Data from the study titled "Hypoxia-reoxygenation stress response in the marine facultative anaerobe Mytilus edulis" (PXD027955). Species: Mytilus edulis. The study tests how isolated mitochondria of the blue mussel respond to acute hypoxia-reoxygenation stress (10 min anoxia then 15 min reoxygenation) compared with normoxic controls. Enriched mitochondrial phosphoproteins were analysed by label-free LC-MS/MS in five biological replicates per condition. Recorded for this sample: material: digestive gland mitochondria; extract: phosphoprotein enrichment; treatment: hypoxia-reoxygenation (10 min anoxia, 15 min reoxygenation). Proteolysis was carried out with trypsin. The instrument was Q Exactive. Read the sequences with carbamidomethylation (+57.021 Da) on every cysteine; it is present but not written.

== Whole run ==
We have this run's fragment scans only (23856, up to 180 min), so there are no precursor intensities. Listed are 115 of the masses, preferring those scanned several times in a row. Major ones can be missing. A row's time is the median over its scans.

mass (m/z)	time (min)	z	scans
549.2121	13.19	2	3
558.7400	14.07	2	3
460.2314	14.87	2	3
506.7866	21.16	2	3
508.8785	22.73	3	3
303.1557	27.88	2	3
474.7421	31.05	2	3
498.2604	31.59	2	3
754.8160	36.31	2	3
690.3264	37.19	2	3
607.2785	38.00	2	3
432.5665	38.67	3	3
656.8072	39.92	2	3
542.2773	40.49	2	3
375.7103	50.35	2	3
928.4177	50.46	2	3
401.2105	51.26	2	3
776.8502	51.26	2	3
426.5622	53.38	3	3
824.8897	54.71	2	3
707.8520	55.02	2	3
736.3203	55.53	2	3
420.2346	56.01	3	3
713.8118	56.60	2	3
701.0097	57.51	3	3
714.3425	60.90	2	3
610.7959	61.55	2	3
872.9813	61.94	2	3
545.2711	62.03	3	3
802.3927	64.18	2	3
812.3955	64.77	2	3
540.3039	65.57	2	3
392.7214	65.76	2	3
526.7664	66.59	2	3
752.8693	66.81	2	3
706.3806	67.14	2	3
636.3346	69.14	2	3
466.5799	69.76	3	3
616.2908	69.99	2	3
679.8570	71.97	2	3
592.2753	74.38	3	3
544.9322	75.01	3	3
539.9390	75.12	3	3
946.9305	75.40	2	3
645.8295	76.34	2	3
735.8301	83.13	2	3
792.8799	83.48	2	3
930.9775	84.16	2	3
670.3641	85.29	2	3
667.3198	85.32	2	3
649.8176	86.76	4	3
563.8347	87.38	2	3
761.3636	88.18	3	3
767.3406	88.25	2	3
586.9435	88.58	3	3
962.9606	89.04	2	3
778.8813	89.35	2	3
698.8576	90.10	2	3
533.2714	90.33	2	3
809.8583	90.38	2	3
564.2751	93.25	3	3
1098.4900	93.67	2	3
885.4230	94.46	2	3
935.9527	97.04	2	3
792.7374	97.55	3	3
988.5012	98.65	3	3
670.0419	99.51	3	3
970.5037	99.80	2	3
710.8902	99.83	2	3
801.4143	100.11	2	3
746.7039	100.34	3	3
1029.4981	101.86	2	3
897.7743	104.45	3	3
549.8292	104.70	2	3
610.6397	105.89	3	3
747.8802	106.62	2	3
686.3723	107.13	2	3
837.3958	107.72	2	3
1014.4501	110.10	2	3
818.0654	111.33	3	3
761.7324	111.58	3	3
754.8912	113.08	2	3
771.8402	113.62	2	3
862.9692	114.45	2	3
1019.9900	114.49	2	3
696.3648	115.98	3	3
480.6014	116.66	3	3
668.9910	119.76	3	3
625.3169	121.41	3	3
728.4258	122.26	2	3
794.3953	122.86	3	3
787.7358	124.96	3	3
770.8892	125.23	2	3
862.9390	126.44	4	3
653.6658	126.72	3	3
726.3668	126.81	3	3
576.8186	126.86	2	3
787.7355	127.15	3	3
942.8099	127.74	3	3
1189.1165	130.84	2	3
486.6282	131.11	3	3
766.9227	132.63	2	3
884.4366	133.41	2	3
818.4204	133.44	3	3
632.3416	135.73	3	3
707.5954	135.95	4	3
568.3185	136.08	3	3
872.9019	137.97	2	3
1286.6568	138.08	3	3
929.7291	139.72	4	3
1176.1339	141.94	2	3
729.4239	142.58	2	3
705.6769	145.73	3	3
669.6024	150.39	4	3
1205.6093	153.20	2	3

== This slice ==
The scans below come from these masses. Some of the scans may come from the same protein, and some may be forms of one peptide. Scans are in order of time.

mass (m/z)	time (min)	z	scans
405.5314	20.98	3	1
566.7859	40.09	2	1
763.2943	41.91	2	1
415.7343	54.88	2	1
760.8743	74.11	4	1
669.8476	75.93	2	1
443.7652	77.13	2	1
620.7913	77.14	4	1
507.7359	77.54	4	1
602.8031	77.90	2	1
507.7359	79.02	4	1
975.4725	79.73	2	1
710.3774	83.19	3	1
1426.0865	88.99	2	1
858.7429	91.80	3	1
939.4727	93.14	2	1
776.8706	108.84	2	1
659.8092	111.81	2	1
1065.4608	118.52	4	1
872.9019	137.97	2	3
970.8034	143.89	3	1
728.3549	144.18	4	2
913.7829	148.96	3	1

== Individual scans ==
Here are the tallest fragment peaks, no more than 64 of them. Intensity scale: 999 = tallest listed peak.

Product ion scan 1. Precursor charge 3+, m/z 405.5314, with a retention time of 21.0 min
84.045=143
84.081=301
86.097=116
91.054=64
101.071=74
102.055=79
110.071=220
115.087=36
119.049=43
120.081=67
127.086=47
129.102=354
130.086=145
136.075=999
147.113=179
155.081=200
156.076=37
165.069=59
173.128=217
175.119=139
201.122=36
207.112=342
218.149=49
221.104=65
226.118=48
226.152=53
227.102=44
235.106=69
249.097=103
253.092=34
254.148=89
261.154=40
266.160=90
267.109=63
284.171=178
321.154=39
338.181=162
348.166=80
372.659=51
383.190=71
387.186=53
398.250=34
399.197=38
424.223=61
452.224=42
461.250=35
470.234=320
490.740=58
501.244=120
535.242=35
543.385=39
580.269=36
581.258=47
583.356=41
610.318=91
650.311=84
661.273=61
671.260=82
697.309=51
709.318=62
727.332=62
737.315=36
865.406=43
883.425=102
First choice: YAPGVEQADHK (prob. 99%)
From: Choline monooxygenase, chloroplastic (MEDL_9681, A0A8S3QDE2)
Assignments: imm(E-H2O) at 84.045, imm(K-NH3) at 84.081, imm(Q) at 101.071, imm(E) at 102.055, imm(H) at 110.071, int(PG-CO) at 127.086, y1-H2O at 129.102, y1-NH3 at 130.086, imm(Y) at 136.075, y1 at 147.113, int(PG) at 155.081, a2 at 207.112, int(APG) at 226.118, b2 at 235.106, int(DH) at 253.092, int(PGV) at 254.148, y2-H2O at 266.160, y2 at 284.171, int(PGVE) at 383.190, y3 at 399.197, y4-H2O at 452.224, y4 at 470.234, y9^2 at 490.740, y5-NH3 at 581.258, y6-H2O at 709.318, y6 at 727.332, y8-H2O at 865.406, y8 at 883.425

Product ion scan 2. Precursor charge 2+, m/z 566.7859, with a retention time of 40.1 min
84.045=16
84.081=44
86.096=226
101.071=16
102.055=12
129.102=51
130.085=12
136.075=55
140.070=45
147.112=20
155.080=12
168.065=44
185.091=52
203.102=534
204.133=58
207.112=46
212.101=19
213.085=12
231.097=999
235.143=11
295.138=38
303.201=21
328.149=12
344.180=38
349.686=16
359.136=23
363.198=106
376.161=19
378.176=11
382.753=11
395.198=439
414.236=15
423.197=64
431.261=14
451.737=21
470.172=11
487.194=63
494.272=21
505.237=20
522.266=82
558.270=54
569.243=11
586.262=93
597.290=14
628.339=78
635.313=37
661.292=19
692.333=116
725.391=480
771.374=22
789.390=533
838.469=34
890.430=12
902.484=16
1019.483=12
First choice: TEIPGGM[+15.9949]QVGK (prob. 99%)
From: Galectin domain-containing protein (MEDL_66897, A0A8S3VNS3)
Assignments: imm(E-H2O) at 84.045, imm(K-NH3) at 84.081, imm(L/I) at 86.096, imm(Q) at 101.071, imm(E) at 102.055, y1-H2O at 129.102, y1-NH3 at 130.085, y1 at 147.112, int(PG) at 155.080, a2 at 203.102, y2 at 204.133, int(PGG) at 212.101, b2-H2O at 213.085, b2 at 231.097, y3 at 303.201, b3 at 344.180, int(PGGM[+15.9949]) at 359.136, y8-CH4SO^2 at 363.198, y8^2 at 395.198, y4-NH3 at 414.236, y4 at 431.261, y9^2 at 451.737, int(PGGM[+15.9949]Q) at 487.194, parent-NH3^2 at 558.270, int(PGGM[+15.9949]QV) at 586.262, y7-CH4SO at 628.339, y6 at 635.313, y7 at 692.333, y8-CH4SO at 725.391, y8 at 789.390, y9-CH4SO at 838.469, y9 at 902.484

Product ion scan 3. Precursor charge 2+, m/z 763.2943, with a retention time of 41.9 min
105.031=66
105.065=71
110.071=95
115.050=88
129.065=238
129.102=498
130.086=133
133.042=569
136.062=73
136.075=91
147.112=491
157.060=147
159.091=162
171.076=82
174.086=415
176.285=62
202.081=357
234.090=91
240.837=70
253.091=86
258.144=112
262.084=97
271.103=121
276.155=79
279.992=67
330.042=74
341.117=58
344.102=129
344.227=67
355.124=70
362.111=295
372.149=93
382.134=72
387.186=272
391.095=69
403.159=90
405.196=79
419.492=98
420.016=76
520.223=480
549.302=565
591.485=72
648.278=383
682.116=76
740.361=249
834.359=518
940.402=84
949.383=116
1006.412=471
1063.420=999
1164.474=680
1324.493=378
First choice: NSCTGGDWQDEEK (prob. 99%)
From: Galectin domain-containing protein (MEDL_66897, A0A8S3VNS3)
Assignments: int(GG) at 115.050, y1-H2O at 129.102, y1-NH3 at 130.086, imm(C(cam)) at 133.042, y1 at 147.112, imm(W) at 159.091, a2 at 174.086, b2 at 202.081, int(CT-CO) at 234.090, y2-H2O at 258.144, int(CT) at 262.084, y2 at 276.155, b3-H2O at 344.102, b3 at 362.111, y3-H2O at 387.186, y3 at 405.196, y4 at 520.223, y5 at 648.278, y6 at 834.359, y7 at 949.383, y8 at 1006.412, y9 at 1063.420, y10 at 1164.474, y11 at 1324.493

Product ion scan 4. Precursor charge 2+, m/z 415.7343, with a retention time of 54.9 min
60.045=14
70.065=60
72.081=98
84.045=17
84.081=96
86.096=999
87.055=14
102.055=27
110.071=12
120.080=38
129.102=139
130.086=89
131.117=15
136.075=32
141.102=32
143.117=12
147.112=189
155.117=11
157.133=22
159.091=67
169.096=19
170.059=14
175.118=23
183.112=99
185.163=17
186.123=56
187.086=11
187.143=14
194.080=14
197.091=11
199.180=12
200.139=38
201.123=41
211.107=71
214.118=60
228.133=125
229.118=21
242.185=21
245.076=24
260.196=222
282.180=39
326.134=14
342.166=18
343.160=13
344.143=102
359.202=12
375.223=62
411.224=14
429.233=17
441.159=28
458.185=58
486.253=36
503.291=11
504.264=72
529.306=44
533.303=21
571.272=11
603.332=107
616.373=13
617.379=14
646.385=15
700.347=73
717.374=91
First choice: LNVEDIK (prob. 99%)
From: Galectin domain-containing protein (MEDL_66897, A0A8S3VNS3)
Assignments: imm(V) at 72.081, imm(E-H2O) at 84.045, imm(K-NH3) at 84.081, imm(L/I) at 86.096, imm(N) at 87.055, imm(E) at 102.055, y1-H2O at 129.102, y1-NH3 at 130.086, y1 at 147.112, int(NV-CO) at 186.123, a2 at 200.139, int(VE-CO) at 201.123, b2-NH3 at 211.107, int(NV) at 214.118, b2 at 228.133, int(VE) at 229.118, y2-H2O at 242.185, int(ED) at 245.076, y2 at 260.196, int(VED-H2O) at 326.134, int(NVE) at 343.160, int(VED) at 344.143, y3 at 375.223, int(NVED) at 458.185, y4-H2O at 486.253, y4 at 504.264, b5 at 571.272, y5 at 603.332, y6-NH3 at 700.347, y6 at 717.374

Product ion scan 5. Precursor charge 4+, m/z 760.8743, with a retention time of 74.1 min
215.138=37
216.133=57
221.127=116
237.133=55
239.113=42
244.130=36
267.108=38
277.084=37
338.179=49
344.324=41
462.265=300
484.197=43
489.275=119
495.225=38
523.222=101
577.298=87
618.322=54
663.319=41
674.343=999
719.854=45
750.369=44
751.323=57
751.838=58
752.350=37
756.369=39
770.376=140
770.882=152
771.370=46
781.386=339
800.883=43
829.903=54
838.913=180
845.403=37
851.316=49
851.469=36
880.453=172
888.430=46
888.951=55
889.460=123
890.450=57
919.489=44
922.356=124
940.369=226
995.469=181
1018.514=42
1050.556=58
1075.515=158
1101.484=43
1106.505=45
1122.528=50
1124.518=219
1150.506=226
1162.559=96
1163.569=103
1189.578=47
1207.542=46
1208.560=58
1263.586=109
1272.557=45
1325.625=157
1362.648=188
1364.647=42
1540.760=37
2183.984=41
First choice: AANEHGDSSAPLNVHTIYSGESKPDSSLR isolated at M+1 (prob. 80%); else AANEHGDSSAPLN[+0.9840]VHTIYSGESKPDSSLR (prob. 5%)
A deamidated peptide is hard to tell from a heavier isotope of the unmodified one.
From: NRCAM (MEDL_67310, A0A8S3VFB3)
Assignments, taking the likeliest candidate: int(TI) at 215.138, int(SK) at 216.133, int(VH) at 237.133, b3-H2O at 239.113, int(EH) at 267.108, int(VHT) at 338.179, y4 at 462.265, a5 at 495.225, b5 at 523.222, y5 at 577.298, y12^2 at 663.319, y6 at 674.343, y13^2 at 719.854, parent-NH3^4 at 756.369, y14^2 at 770.376, y14^2 iso1 at 770.882, y15-H2O^2 at 829.903, y15^2 at 838.913, b9-H2O at 851.316, y16^2 at 888.430, y8 at 889.460, b10-H2O at 922.356, b10 at 940.369, y9 at 1018.514, y19^2 at 1050.556, y10 at 1075.515, b12 at 1150.506, y11 at 1162.559, y11 iso1 at 1163.569, y12 at 1325.625

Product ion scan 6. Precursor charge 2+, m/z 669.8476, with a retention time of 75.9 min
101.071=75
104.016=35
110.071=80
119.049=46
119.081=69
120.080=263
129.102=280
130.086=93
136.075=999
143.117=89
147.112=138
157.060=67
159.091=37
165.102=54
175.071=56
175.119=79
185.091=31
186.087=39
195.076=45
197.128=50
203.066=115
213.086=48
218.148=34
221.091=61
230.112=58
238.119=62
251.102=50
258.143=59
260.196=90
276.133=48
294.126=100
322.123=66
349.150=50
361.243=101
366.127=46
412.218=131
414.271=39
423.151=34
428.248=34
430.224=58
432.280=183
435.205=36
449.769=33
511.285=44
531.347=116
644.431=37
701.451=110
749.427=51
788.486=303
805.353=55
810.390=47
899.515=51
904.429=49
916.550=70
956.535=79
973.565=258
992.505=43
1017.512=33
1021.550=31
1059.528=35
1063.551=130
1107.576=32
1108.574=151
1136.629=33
First choice: SDYGQSGLVATLK (prob. 99%)
From: Ubiquinone biosynthesis monooxygenase COQ6, mitochondrial (MEDL_843, A0A8S3PNP3)
Assignments: imm(Q) at 101.071, y1-H2O at 129.102, y1-NH3 at 130.086, imm(Y) at 136.075, y1 at 147.112, a2 at 175.071, int(GQ) at 186.087, b2 at 203.066, int(YG) at 221.091, int(SGL) at 258.143, y2 at 260.196, int(YGQ) at 349.150, y3 at 361.243, b3 at 366.127, y4-H2O at 414.271, b4 at 423.151, y4 at 432.280, y9-H2O^2 at 449.769, y5 at 531.347, y6 at 644.431, y7 at 701.451, y8 at 788.486, y9-NH3 at 899.515, y9 at 916.550, y10-NH3 at 956.535, y10 at 973.565, y11 at 1136.629

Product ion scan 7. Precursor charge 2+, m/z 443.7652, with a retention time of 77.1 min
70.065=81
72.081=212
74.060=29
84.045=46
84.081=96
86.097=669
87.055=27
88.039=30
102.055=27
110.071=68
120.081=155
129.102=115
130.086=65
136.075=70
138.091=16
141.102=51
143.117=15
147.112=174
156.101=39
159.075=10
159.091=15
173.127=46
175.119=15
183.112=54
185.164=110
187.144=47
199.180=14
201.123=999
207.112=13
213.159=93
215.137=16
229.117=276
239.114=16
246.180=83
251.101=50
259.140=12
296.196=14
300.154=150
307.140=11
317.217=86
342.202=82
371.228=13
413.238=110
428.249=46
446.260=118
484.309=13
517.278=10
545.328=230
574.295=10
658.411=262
First choice: DLLVEAVK (prob. 99%)
From: Ubiquinone biosynthesis monooxygenase COQ6, mitochondrial (MEDL_843, A0A8S3PNP3)
Assignments: imm(V) at 72.081, imm(E-H2O) at 84.045, imm(K-NH3) at 84.081, imm(L/I) at 86.097, a1 at 88.039, imm(E) at 102.055, y1-H2O at 129.102, y1-NH3 at 130.086, y1 at 147.112, int(LV-CO) at 185.164, a2 at 201.123, int(LV) at 213.159, b2 at 229.117, y2 at 246.180, int(VEA) at 300.154, y3 at 317.217, b3 at 342.202, int(LVEA) at 413.238, y4-H2O at 428.249, y4 at 446.260, y5 at 545.328, y6 at 658.411

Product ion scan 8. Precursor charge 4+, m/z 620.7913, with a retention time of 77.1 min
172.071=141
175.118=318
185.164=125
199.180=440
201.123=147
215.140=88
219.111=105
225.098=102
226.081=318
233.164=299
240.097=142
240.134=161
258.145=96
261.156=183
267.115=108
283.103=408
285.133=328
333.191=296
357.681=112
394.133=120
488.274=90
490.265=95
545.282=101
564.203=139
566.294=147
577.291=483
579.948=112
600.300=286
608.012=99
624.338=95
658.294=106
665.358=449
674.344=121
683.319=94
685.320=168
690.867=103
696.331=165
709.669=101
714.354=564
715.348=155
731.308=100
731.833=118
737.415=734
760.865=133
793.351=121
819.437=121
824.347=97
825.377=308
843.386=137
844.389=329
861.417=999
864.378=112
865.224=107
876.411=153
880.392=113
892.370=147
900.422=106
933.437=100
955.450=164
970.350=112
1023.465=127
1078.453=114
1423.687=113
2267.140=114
First choice: GNQQWEFREDNTIFHSNTQK isolated at M+1 (prob. 90%)
From: Polypeptide N-acetylgalactosaminyltransferase (MEDL_27625, A0A8S3RZH6)
Assignments: b2 at 172.071, y2-NH3 at 258.145, b3-NH3 at 283.103, y6^2 at 357.681, y4 at 490.265, y5 at 577.291, y6-H2O at 696.331, y6 at 714.354, y7-NH3 at 844.389, y7 at 861.417, y15^2 at 933.437

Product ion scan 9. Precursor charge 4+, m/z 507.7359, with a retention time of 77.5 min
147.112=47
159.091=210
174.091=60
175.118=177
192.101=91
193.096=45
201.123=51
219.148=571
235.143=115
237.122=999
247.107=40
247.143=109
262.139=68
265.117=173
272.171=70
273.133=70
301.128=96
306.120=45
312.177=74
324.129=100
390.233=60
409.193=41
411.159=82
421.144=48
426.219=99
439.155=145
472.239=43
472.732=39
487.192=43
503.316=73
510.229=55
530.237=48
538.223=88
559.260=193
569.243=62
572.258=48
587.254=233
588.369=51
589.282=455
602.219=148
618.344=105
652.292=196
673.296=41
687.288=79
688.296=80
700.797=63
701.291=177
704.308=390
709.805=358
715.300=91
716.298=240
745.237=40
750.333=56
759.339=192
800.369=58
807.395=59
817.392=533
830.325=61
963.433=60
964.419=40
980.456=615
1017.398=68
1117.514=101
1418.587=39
First choice: FVTYVN[+0.9840]GEHYIDYNHR (prob. 99%)
From: Galectin domain-containing protein (MEDL_66897, A0A8S3VNS3)
Assignments: y1 at 175.118, int(VT) at 201.123, a2 at 219.148, int(TY-CO) at 237.122, int(TY-H2O) at 247.107, b2 at 247.143, int(TY) at 265.117, y6^3 at 273.133, int(HY) at 301.128, int(GEH-H2O) at 306.120, y2 at 312.177, int(GEH) at 324.129, y3-NH3 at 409.193, y3 at 426.219, int(N[+0.9840]GEH) at 439.155, int(GEHY) at 487.192, y8^2 at 559.260, y4-NH3 at 572.258, y4 at 589.282, y10^2 at 652.292, y5-NH3 at 687.288, y11-H2O^2 at 700.797, y11-NH3^2 at 701.291, y5 at 704.308, y11^2 at 709.805, y12-H2O^2 at 750.333, y12^2 at 759.339, y6-NH3 at 800.369, y6 at 817.392, y7-NH3 at 963.433, y7 at 980.456, y8 at 1117.514

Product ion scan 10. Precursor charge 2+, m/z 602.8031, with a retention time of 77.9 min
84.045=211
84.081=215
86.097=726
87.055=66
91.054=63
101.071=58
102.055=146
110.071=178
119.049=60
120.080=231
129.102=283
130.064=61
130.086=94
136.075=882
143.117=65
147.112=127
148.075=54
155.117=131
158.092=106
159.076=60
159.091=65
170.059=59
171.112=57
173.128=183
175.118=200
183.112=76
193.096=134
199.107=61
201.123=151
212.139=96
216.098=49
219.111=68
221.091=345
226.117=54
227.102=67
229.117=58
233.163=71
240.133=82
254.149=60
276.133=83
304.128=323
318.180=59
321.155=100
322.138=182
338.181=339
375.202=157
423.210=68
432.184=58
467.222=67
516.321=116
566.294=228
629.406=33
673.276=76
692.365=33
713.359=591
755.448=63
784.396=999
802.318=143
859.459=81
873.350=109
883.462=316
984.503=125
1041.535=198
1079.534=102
First choice: YGTVAFVEYR (prob. 99%)
From: NRCAM (MEDL_67310, A0A8S3VFB3)
Assignments: imm(E-H2O) at 84.045, imm(E) at 102.055, imm(F) at 120.080, imm(Y) at 136.075, int(VA-CO) at 143.117, y1-NH3 at 158.092, int(GT) at 159.076, int(VA) at 171.112, int(TV-CO) at 173.128, y1 at 175.118, int(TV-H2O) at 183.112, a2 at 193.096, int(TV) at 201.123, int(AF) at 219.111, b2 at 221.091, int(VE) at 229.117, b3-H2O at 304.128, int(VAF) at 318.180, y2-NH3 at 321.155, b3 at 322.138, y2 at 338.181, y3 at 467.222, y4 at 566.294, y5 at 713.359, y6 at 784.396, y7 at 883.462, y8 at 984.503, y9 at 1041.535

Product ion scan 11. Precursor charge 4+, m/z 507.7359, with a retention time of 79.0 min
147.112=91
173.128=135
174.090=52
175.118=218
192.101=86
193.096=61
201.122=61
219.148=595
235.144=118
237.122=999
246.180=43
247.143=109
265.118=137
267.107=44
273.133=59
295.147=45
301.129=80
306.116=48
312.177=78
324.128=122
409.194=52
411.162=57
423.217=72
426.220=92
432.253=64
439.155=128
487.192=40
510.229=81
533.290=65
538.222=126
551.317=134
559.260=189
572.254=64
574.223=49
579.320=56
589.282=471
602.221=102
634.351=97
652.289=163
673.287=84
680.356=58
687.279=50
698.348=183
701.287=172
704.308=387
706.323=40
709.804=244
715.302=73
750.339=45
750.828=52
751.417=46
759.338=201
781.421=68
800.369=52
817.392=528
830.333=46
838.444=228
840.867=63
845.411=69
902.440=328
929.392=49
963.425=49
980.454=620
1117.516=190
Same precursor as scan 9. Recurring here: that scan's y6, y6^3, y7, y8, y8^2, y10^2, y11^2 and y12^2.
First choice: FVTYVN[+0.9840]GEHYIDYNHR (prob. 99%)
From: Galectin domain-containing protein (MEDL_66897, A0A8S3VNS3)
Assignments: int(VT-CO) at 173.128, y1 at 175.118, int(VT) at 201.122, a2 at 219.148, int(TY-CO) at 237.122, b2 at 247.143, int(TY) at 265.118, int(EH) at 267.107, y6^3 at 273.133, y4^2 at 295.147, int(HY) at 301.129, int(GEH-H2O) at 306.116, y2 at 312.177, int(GEH) at 324.128, y3 at 426.220, int(N[+0.9840]GEH) at 439.155, int(GEHY) at 487.192, y8^2 at 559.260, y4-NH3 at 572.254, y4 at 589.282, y10^2 at 652.289, y5-NH3 at 687.279, y11-NH3^2 at 701.287, y5 at 704.308, y11^2 at 709.804, y12-H2O^2 at 750.339, y12-NH3^2 at 750.828, y12^2 at 759.338, y6-NH3 at 800.369, y6 at 817.392, y13^2 at 840.867, y7-NH3 at 963.425, y7 at 980.454, y8 at 1117.516

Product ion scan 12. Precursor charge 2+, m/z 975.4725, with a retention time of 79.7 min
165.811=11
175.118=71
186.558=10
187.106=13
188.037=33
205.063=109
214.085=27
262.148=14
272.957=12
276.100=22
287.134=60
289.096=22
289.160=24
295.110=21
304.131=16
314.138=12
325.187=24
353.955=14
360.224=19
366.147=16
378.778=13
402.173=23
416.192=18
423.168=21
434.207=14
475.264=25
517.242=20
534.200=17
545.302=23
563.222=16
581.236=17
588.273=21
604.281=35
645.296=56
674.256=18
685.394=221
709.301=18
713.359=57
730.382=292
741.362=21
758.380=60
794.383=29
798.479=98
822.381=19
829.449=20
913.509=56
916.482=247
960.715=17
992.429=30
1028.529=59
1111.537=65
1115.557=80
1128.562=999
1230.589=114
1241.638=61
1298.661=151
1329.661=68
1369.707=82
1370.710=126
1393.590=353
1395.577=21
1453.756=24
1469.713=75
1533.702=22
First choice: TGQFM[+15.9949]AGIPDSVPSSAVNR (prob. 99%)
From: ACAA1 (MEDL_8492, A0A8S3Q8A2)
Assignments: y1 at 175.118, int(SV) at 187.106, int(M[+15.9949]AG) at 276.100, b3 at 287.134, y2 at 289.160, int(FM[+15.9949]) at 295.110, int(FM[+15.9949]A) at 366.147, b4-H2O at 416.192, int(QFM[+15.9949]) at 423.168, b4 at 434.207, b5-CH4SO at 517.242, b5-H2O at 563.222, b5 at 581.236, b6-CH4SO at 588.273, b7-CH4SO at 645.296, b7 at 709.301, y7-NH3 at 713.359, y7 at 730.382, b8-CH4SO at 758.380, a8 at 794.383, b8 at 822.381, y8 at 829.449, y9 at 916.482, y11-NH3 at 1111.537, y11 at 1128.562, y12 at 1241.638, y13 at 1298.661, y14 at 1369.707, y14 iso1 at 1370.710

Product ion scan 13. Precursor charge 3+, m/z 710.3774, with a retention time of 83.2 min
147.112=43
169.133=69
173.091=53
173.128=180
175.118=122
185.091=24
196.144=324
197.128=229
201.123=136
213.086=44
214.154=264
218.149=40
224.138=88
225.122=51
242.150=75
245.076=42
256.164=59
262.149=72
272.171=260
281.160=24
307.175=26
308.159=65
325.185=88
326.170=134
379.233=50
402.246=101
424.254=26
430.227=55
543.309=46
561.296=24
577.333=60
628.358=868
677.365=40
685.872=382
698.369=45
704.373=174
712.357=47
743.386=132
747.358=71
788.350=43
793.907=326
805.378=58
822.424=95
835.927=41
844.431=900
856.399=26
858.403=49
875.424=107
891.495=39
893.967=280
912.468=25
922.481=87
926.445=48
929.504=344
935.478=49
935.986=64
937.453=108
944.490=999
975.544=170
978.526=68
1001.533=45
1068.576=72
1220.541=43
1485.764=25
First choice: QITVTTDDGIRPSTIENLR (prob. 99%)
From: ACAA1 (MEDL_8492, A0A8S3Q8A2)
Assignments: int(TV-CO) at 173.128, y1 at 175.118, int(PS) at 185.091, int(TV) at 201.123, a2 at 214.154, b2-H2O at 224.138, b2-NH3 at 225.122, b2 at 242.150, b3-H2O at 325.185, b3-NH3 at 326.170, y3 at 402.246, b4-H2O at 424.254, b5 at 543.309, y11^2 at 628.358, y12-NH3^2 at 677.365, y12^2 at 685.872, parent-H2O^3 at 704.373, b14^2 at 743.386, y14^2 at 793.907, y15-NH3^2 at 835.927, y15^2 at 844.431, b8-H2O at 856.399, y16^2 at 893.967, y8-NH3 at 912.468, y8 at 929.504, y17-H2O^2 at 935.478, y17-H2O^2 iso1 at 935.986, y17^2 at 944.490, y9-NH3 at 1068.576, b14 at 1485.764

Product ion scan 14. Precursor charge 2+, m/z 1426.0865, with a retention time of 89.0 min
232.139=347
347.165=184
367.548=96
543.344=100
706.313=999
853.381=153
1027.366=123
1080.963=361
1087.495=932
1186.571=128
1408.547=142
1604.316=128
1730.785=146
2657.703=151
First choice: NSCTGGDWQDEEKEQPHFPFDDGR (prob. 90%)
From: Galectin domain-containing protein (MEDL_66897, A0A8S3VNS3)
Assignments: y2 at 232.139, y3 at 347.165, y6 at 706.313, y7 at 853.381, y9 at 1087.495, y14 at 1730.785

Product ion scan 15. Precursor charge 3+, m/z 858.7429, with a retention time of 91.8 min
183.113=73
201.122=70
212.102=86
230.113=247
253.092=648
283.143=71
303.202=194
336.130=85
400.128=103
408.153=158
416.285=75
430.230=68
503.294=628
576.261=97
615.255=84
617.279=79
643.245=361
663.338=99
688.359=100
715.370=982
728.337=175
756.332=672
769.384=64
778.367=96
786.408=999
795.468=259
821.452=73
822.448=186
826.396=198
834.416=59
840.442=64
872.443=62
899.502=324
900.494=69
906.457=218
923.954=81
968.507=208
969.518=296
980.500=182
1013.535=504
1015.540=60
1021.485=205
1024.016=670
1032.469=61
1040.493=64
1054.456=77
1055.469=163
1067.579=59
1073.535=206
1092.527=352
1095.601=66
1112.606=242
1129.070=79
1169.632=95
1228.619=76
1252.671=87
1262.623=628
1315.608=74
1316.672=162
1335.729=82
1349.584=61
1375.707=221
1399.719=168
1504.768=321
First choice: FNDEHIPNSPYM[+15.9949]VNIAPDSGLAR isolated at M+1 (prob. 90%)
From: FLNA (MEDL_20938, A0A8S3RF35)
Assignments: y5 at 503.294, b10^2 at 576.261, a5 at 615.255, b5 at 643.245, y7 at 715.370, a6 at 728.337, b6 at 756.332, y8-NH3 at 769.384, y8 at 786.408, y9 at 899.502, y10 at 1013.535, b9 at 1054.456, y11 at 1112.606

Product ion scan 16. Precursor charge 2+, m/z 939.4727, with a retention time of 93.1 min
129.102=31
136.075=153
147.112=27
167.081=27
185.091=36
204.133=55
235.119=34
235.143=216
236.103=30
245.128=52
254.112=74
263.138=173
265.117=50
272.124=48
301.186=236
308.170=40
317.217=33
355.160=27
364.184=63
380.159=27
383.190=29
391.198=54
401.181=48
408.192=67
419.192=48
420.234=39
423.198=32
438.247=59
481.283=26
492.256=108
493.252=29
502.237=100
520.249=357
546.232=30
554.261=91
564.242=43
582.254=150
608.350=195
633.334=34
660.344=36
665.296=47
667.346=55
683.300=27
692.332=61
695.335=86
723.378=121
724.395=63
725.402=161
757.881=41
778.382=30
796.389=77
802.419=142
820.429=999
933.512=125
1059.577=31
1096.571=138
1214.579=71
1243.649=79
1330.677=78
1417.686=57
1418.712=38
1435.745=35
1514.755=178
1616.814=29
First choice: VYTPSSFYIPN[+0.9840]GLHPGK (prob. 99%)
From: a variant or close relative of Galectin domain-containing protein (MEDL_66897, A0A8S3VNS3)
Assignments: y1-H2O at 129.102, imm(Y) at 136.075, y1 at 147.112, int(PS-H2O) at 167.081, int(PS) at 185.091, y2 at 204.133, int(HP) at 235.119, a2 at 235.143, b2-H2O at 245.128, int(PSS-H2O) at 254.112, b2 at 263.138, int(YT) at 265.117, int(PSS) at 272.124, y3 at 301.186, int(GLH) at 308.170, b3 at 364.184, int(IPN[+0.9840]G) at 383.190, int(PSSF) at 419.192, y4-H2O at 420.234, int(N[+0.9840]GLH) at 423.198, y4 at 438.247, int(PN[+0.9840]GLH) at 520.249, int(PSSFY) at 582.254, y6 at 608.350, int(PSSFYI) at 695.335, y7 at 723.378, y14^2 at 757.881, y8 at 820.429, y9 at 933.512, y10 at 1096.571, y11 at 1243.649, y12 at 1330.677, y14 at 1514.755

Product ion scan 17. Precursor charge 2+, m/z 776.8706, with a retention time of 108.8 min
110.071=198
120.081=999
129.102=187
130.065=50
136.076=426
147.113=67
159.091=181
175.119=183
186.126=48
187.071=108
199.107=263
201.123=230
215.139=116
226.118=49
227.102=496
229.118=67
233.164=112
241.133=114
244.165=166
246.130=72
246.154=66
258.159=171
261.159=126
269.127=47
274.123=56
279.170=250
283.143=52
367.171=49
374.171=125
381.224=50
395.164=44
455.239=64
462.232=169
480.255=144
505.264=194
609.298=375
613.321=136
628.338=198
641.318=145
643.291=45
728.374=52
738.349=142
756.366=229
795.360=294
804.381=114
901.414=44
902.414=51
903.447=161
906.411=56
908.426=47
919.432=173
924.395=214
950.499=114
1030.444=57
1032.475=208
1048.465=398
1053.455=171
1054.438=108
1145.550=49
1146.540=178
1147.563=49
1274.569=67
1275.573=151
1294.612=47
First choice: LTGHAEFYEPEFL (prob. 99%)
From: Galectin domain-containing protein (MEDL_66897, A0A8S3VNS3)
Assignments: imm(H) at 110.071, imm(F) at 120.081, imm(Y) at 136.076, int(EP-CO) at 199.107, b2 at 215.139, int(EP) at 227.102, a3 at 244.165, y2-H2O at 261.159, y2 at 279.170, int(TGHA) at 367.171, int(PEF) at 374.171, int(GHAE) at 395.164, b5 at 480.255, y4 at 505.264, b6 at 609.298, a7 at 728.374, b7-H2O at 738.349, b7 at 756.366, b8-H2O at 901.414, b8-H2O iso1 at 902.414, b8 at 919.432, b9 at 1048.465, b11 at 1274.569

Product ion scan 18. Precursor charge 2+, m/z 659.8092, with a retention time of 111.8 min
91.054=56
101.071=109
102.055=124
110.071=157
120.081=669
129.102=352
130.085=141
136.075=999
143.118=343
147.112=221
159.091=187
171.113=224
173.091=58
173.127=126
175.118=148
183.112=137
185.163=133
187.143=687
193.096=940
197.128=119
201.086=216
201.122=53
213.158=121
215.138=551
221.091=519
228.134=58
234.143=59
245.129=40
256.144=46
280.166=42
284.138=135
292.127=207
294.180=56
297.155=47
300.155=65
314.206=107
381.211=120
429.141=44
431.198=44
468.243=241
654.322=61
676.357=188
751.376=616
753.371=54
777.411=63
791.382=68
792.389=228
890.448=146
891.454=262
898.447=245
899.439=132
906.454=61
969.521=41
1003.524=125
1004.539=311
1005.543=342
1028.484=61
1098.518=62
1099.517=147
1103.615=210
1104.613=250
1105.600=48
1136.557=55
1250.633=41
First choice: GYAEFPWSSFK (prob. 99%)
From: SAM50 (MEDL_36870, A0A8S3STP7)
Assignments: imm(E) at 102.055, imm(F) at 120.081, y1-H2O at 129.102, y1-NH3 at 130.085, imm(Y) at 136.075, y1 at 147.112, imm(W) at 159.091, int(AE-CO) at 173.091, a2 at 193.096, int(AE) at 201.086, b2 at 221.091, int(FP) at 245.129, int(PW-CO) at 256.144, int(PW) at 284.138, b3 at 292.127, y2 at 294.180, y3 at 381.211, y4 at 468.243, y5 at 654.322, y6 at 751.376, y7 at 898.447, y9 at 1098.518

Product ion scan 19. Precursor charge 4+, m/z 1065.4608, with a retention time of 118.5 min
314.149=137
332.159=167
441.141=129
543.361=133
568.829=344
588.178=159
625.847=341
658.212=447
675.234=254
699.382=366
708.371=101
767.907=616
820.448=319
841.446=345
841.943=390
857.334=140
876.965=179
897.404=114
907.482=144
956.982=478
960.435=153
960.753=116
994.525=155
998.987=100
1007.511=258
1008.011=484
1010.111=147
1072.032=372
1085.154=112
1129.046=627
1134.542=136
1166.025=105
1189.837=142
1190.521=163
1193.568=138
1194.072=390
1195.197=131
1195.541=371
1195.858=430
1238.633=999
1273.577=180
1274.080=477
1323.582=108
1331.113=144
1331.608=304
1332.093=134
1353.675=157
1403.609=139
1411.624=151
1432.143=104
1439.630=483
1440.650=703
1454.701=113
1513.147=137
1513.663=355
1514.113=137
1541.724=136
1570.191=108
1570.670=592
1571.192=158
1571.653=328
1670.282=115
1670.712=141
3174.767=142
First choice: GAGMDNEPFSIN[+0.9840]FGCDCENETCAFHFNPRPNEGVVIR (prob. 80%); else GAGMDNEPFSINFGCDCENETCAFHFNPRPNEGVVIR isolated at M+1 (prob. 15%)
A deamidated peptide is hard to tell from a heavier isotope of the unmodified one.
From: Galectin domain-containing protein (MEDL_66897, A0A8S3VNS3)
Assignments, taking the likeliest candidate: int(PFS-H2O) at 314.149, int(PFS) at 332.159, y5 at 543.361, y10^2 at 568.829, y11^2 at 625.847, b7-NH3 at 658.212, b7 at 675.234, y12^2 at 699.382, y13^2 at 767.907, y14^2 at 841.446, y14^2 iso1 at 841.943, y15^2 at 876.965, y16^2 at 956.982, y17-NH3^2 at 998.987, y17^2 at 1007.511, y17^2 iso1 at 1008.011, y18^2 at 1072.032, y27^3 at 1085.154, y19^2 at 1129.046, y20^2 at 1193.568, y30^3 at 1195.541, y21^2 at 1273.577, y21^2 iso1 at 1274.080, y22^2 at 1331.113, y22^2 iso1 at 1331.608, y24^2 at 1439.630, y25^2 at 1513.147, y26^2 at 1570.670, y28^2 at 1670.712

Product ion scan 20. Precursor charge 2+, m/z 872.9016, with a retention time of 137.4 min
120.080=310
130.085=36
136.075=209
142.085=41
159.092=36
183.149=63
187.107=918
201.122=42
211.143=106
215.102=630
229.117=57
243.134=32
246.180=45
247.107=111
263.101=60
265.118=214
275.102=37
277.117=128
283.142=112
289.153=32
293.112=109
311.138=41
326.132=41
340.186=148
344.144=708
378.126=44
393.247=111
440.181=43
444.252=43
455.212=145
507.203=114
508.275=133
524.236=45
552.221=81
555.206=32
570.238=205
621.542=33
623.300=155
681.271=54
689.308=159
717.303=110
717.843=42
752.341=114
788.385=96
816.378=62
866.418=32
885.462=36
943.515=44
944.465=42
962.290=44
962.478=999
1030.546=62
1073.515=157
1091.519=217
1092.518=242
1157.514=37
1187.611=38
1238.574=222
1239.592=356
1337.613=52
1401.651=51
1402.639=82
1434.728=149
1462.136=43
First choice: DVEYFEPLEDDFVK (prob. 99%)
From: Galectin domain-containing protein (MEDL_66897, A0A8S3VNS3)
Assignments: imm(F) at 120.080, y1-NH3 at 130.085, imm(Y) at 136.075, int(PL-CO) at 183.149, a2 at 187.107, int(VE-CO) at 201.122, int(PL) at 211.143, b2 at 215.102, int(VE) at 229.117, int(LE) at 243.134, y2 at 246.180, int(DF) at 263.101, int(EY-CO) at 265.118, int(EY-H2O) at 275.102, int(FE) at 277.117, int(YF-CO) at 283.142, int(EY) at 293.112, int(YF) at 311.138, b3-H2O at 326.132, int(EPL) at 340.186, b3 at 344.144, int(DDF) at 378.126, y3 at 393.247, int(EYF) at 440.181, int(PLED) at 455.212, b4 at 507.203, y4 at 508.275, int(PLEDD) at 570.238, y5 at 623.300, int(PLEDDF) at 717.303, y6 at 752.341, y8-H2O at 944.465, y8 at 962.478, y9-H2O at 1073.515, y9 at 1091.519, y9 iso1 at 1092.518, y10 at 1238.574, y11 at 1401.651

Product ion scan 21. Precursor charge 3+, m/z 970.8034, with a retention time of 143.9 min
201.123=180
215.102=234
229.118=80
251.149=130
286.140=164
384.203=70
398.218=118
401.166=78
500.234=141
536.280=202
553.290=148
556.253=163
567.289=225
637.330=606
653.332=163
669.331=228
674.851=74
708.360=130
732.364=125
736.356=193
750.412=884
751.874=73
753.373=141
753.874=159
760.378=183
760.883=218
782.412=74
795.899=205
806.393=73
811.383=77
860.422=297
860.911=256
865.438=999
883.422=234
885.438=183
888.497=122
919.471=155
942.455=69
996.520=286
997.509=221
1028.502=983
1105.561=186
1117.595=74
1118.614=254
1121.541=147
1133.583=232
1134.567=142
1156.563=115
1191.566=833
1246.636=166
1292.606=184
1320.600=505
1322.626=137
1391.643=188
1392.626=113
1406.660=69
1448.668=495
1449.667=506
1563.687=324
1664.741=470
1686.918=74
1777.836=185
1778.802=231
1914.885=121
First choice: VDLGDVHFLHLTDGAEYYDITFVDR (prob. 99%)
From: Galectin domain-containing protein (MEDL_66897, A0A8S3VNS3)
Assignments: int(DL-CO) at 201.123, b2 at 215.102, int(DL) at 229.118, int(LH) at 251.149, int(DLG) at 286.140, int(VHF) at 384.203, int(HFL) at 398.218, int(DLGD) at 401.166, b5 at 500.234, y4 at 536.280, b10^2 at 567.289, y5 at 637.330, b7 at 736.356, y6 at 750.412, b14^2 at 760.378, b14^2 iso1 at 760.883, b15^2 at 795.899, b16^2 at 860.422, y7 at 865.438, b8 at 883.422, b9 at 996.520, y8 at 1028.502, b10 at 1133.583, y19^2 at 1156.563, y9 at 1191.566, y10 at 1320.600, y11 at 1391.643, y12 at 1448.668, y12 iso1 at 1449.667, y13 at 1563.687, y14 at 1664.741, y15 at 1777.836, y16 at 1914.885

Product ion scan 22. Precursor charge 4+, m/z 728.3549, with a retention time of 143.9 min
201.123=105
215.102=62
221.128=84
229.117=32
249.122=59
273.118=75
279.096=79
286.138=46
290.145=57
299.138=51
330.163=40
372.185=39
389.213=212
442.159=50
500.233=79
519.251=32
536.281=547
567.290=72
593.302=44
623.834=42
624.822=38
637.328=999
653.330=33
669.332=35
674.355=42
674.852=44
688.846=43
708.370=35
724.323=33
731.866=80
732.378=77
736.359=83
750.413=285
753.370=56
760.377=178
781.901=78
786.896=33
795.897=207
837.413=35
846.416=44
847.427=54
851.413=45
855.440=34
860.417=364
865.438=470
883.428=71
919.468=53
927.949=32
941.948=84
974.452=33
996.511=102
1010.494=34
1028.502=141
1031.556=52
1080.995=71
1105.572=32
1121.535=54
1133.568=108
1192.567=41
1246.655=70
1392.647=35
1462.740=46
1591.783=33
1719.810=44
The same neutral mass as scan 21, in a different charge state and at about the same time. The peaks in common include that scan's b14^2, b15^2, b16^2, y4, y5, y6, y7 and y8.
First choice: VDLGDVHFLHLTDGAEYYDITFVDR (prob. 99%)
From: Galectin domain-containing protein (MEDL_66897, A0A8S3VNS3)
Assignments: int(DL-CO) at 201.123, b2 at 215.102, int(TF-CO) at 221.128, int(DL) at 229.117, int(TF) at 249.122, y2-NH3 at 273.118, int(YD) at 279.096, int(DLG) at 286.138, y2 at 290.145, int(LTD) at 330.163, y3-NH3 at 372.185, y3 at 389.213, int(YYD) at 442.159, b5 at 500.233, y4-NH3 at 519.251, y4 at 536.281, b10^2 at 567.290, b11^2 at 623.834, y5 at 637.328, b12^2 at 674.355, b12^2 iso1 at 674.852, a7 at 708.370, b13^2 at 731.866, b7 at 736.359, y6 at 750.413, b14^2 at 760.377, b15-H2O^2 at 786.896, b15^2 at 795.897, y7-H2O at 847.427, b16-H2O^2 at 851.413, b16^2 at 860.417, y7 at 865.438, b8 at 883.428, b17^2 at 941.948, b9 at 996.511, y8-H2O at 1010.494, y8 at 1028.502, b19^2 at 1080.995, a10 at 1105.572, b10 at 1133.568, b11 at 1246.655, b13 at 1462.740

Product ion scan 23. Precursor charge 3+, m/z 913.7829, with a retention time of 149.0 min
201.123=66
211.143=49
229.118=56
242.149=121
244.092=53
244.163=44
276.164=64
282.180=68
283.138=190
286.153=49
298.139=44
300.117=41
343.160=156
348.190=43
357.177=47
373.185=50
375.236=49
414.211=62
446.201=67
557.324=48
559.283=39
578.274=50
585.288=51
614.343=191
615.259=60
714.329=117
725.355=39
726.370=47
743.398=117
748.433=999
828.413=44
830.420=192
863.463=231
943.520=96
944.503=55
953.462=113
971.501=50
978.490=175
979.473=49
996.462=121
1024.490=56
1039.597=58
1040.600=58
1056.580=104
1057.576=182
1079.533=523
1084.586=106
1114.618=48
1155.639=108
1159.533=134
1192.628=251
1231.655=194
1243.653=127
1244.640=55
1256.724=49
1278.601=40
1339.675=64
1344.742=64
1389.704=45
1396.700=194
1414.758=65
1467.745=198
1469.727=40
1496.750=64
First choice: VDQLEEPGQYIAGFITDDPYLVTR (prob. 90%)
From: a variant or close relative of Choline monooxygenase, chloroplastic (MEDL_9681, A0A8S3QDE2)
Assignments: int(VT) at 201.123, int(QL) at 242.149, int(DQ) at 244.092, y2 at 276.164, int(PGQ) at 283.138, b3 at 343.160, int(YIA) at 348.190, int(DQL) at 357.177, y3 at 375.236, int(PGQY) at 446.201, int(PGQYI) at 559.283, b5 at 585.288, b6 at 714.329, y6 at 748.433, y7 at 863.463, y8 at 978.490, b9 at 996.462, y9 at 1079.533, b10 at 1159.533, y10 at 1192.628, y11 at 1339.675, y12 at 1396.700, y13 at 1467.745
Probable second peptide in the scan: NSPAIIFIDELDAIAPK, 2+, precursor 914.00. Ions: y2 at 244.163, y9 at 971.501, y10 at 1084.586, y11 at 1231.655, y12 at 1344.742

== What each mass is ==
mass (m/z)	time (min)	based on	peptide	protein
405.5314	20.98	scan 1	YAPGVEQADHK	Choline monooxygenase, chloroplastic (A0A8S3QDE2)
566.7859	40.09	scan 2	TEIPGGM[+15.9949]QVGK	Galectin domain-containing protein (A0A8S3VNS3)
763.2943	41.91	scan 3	NSCTGGDWQDEEK	Galectin domain-containing protein (A0A8S3VNS3)
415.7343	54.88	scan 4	LNVEDIK	Galectin domain-containing protein (A0A8S3VNS3)
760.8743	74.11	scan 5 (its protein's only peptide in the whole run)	AANEHGDSSAPLNVHTIYSGESKPDSSLR isolated at M+1 (uncertain)	NRCAM (A0A8S3VFB3) (rests on one peptide)
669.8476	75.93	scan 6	SDYGQSGLVATLK	Ubiquinone biosynthesis monooxygenase COQ6, mitochondrial (A0A8S3PNP3)
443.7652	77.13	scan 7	DLLVEAVK	Ubiquinone biosynthesis monooxygenase COQ6, mitochondrial (A0A8S3PNP3)
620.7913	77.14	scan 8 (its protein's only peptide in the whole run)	GNQQWEFREDNTIFHSNTQK isolated at M+1	Polypeptide N-acetylgalactosaminyltransferase (A0A8S3RZH6) (rests on one peptide)
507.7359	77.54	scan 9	FVTYVN[+0.9840]GEHYIDYNHR	Galectin domain-containing protein (A0A8S3VNS3)
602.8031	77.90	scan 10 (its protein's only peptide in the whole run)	YGTVAFVEYR	NRCAM (A0A8S3VFB3) (rests on one peptide)
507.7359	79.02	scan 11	FVTYVN[+0.9840]GEHYIDYNHR	Galectin domain-containing protein (A0A8S3VNS3)
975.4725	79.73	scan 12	TGQFM[+15.9949]AGIPDSVPSSAVNR	ACAA1 (A0A8S3Q8A2)
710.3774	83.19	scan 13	QITVTTDDGIRPSTIENLR	ACAA1 (A0A8S3Q8A2)
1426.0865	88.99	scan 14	NSCTGGDWQDEEKEQPHFPFDDGR	Galectin domain-containing protein (A0A8S3VNS3)
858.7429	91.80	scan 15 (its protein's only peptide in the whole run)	FNDEHIPNSPYM[+15.9949]VNIAPDSGLAR isolated at M+1	FLNA (A0A8S3RF35) (rests on one peptide)
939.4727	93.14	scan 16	VYTPSSFYIPN[+0.9840]GLHPGK	a variant or close relative of Galectin domain-containing protein (A0A8S3VNS3)
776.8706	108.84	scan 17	LTGHAEFYEPEFL	Galectin domain-containing protein (A0A8S3VNS3)
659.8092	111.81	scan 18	GYAEFPWSSFK	SAM50 (A0A8S3STP7)
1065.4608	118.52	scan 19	GAGMDNEPFSIN[+0.9840]FGCDCENETCAFHFNPRPNEGVVIR (uncertain)	Galectin domain-containing protein (A0A8S3VNS3)
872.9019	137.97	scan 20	DVEYFEPLEDDFVK	Galectin domain-containing protein (A0A8S3VNS3)
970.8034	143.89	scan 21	VDLGDVHFLHLTDGAEYYDITFVDR	Galectin domain-containing protein (A0A8S3VNS3)
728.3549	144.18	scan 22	VDLGDVHFLHLTDGAEYYDITFVDR	Galectin domain-containing protein (A0A8S3VNS3)
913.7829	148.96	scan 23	VDQLEEPGQYIAGFITDDPYLVTR	a variant or close relative of Choline monooxygenase, chloroplastic (A0A8S3QDE2)

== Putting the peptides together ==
- Scans 1 and 23: 2 peptides of Choline monooxygenase, chloroplastic (MEDL_9681, A0A8S3QDE2) or of its close relatives.
- Scans 2, 3, 4, 9, 11, 14, 16, 17, 19, 20, 21 and 22: 10 peptides of Galectin domain-containing protein (MEDL_66897, A0A8S3VNS3) or of its close relatives.
- Scans 5 and 10: 2 peptides of NRCAM (MEDL_67310, A0A8S3VFB3). These scans cover residues 1614-1642 and 1900-1909 of its 2237 residues.
- Scans 6 and 7: 2 peptides of Ubiquinone biosynthesis monooxygenase COQ6, mitochondrial (MEDL_843, A0A8S3PNP3). These scans cover residues 231-243 and 398-405 of its 475 residues.
- Scans 12 and 13: 2 peptides of ACAA1 (MEDL_8492, A0A8S3Q8A2). These scans cover residues 101-119 and 238-256 of its 422 residues.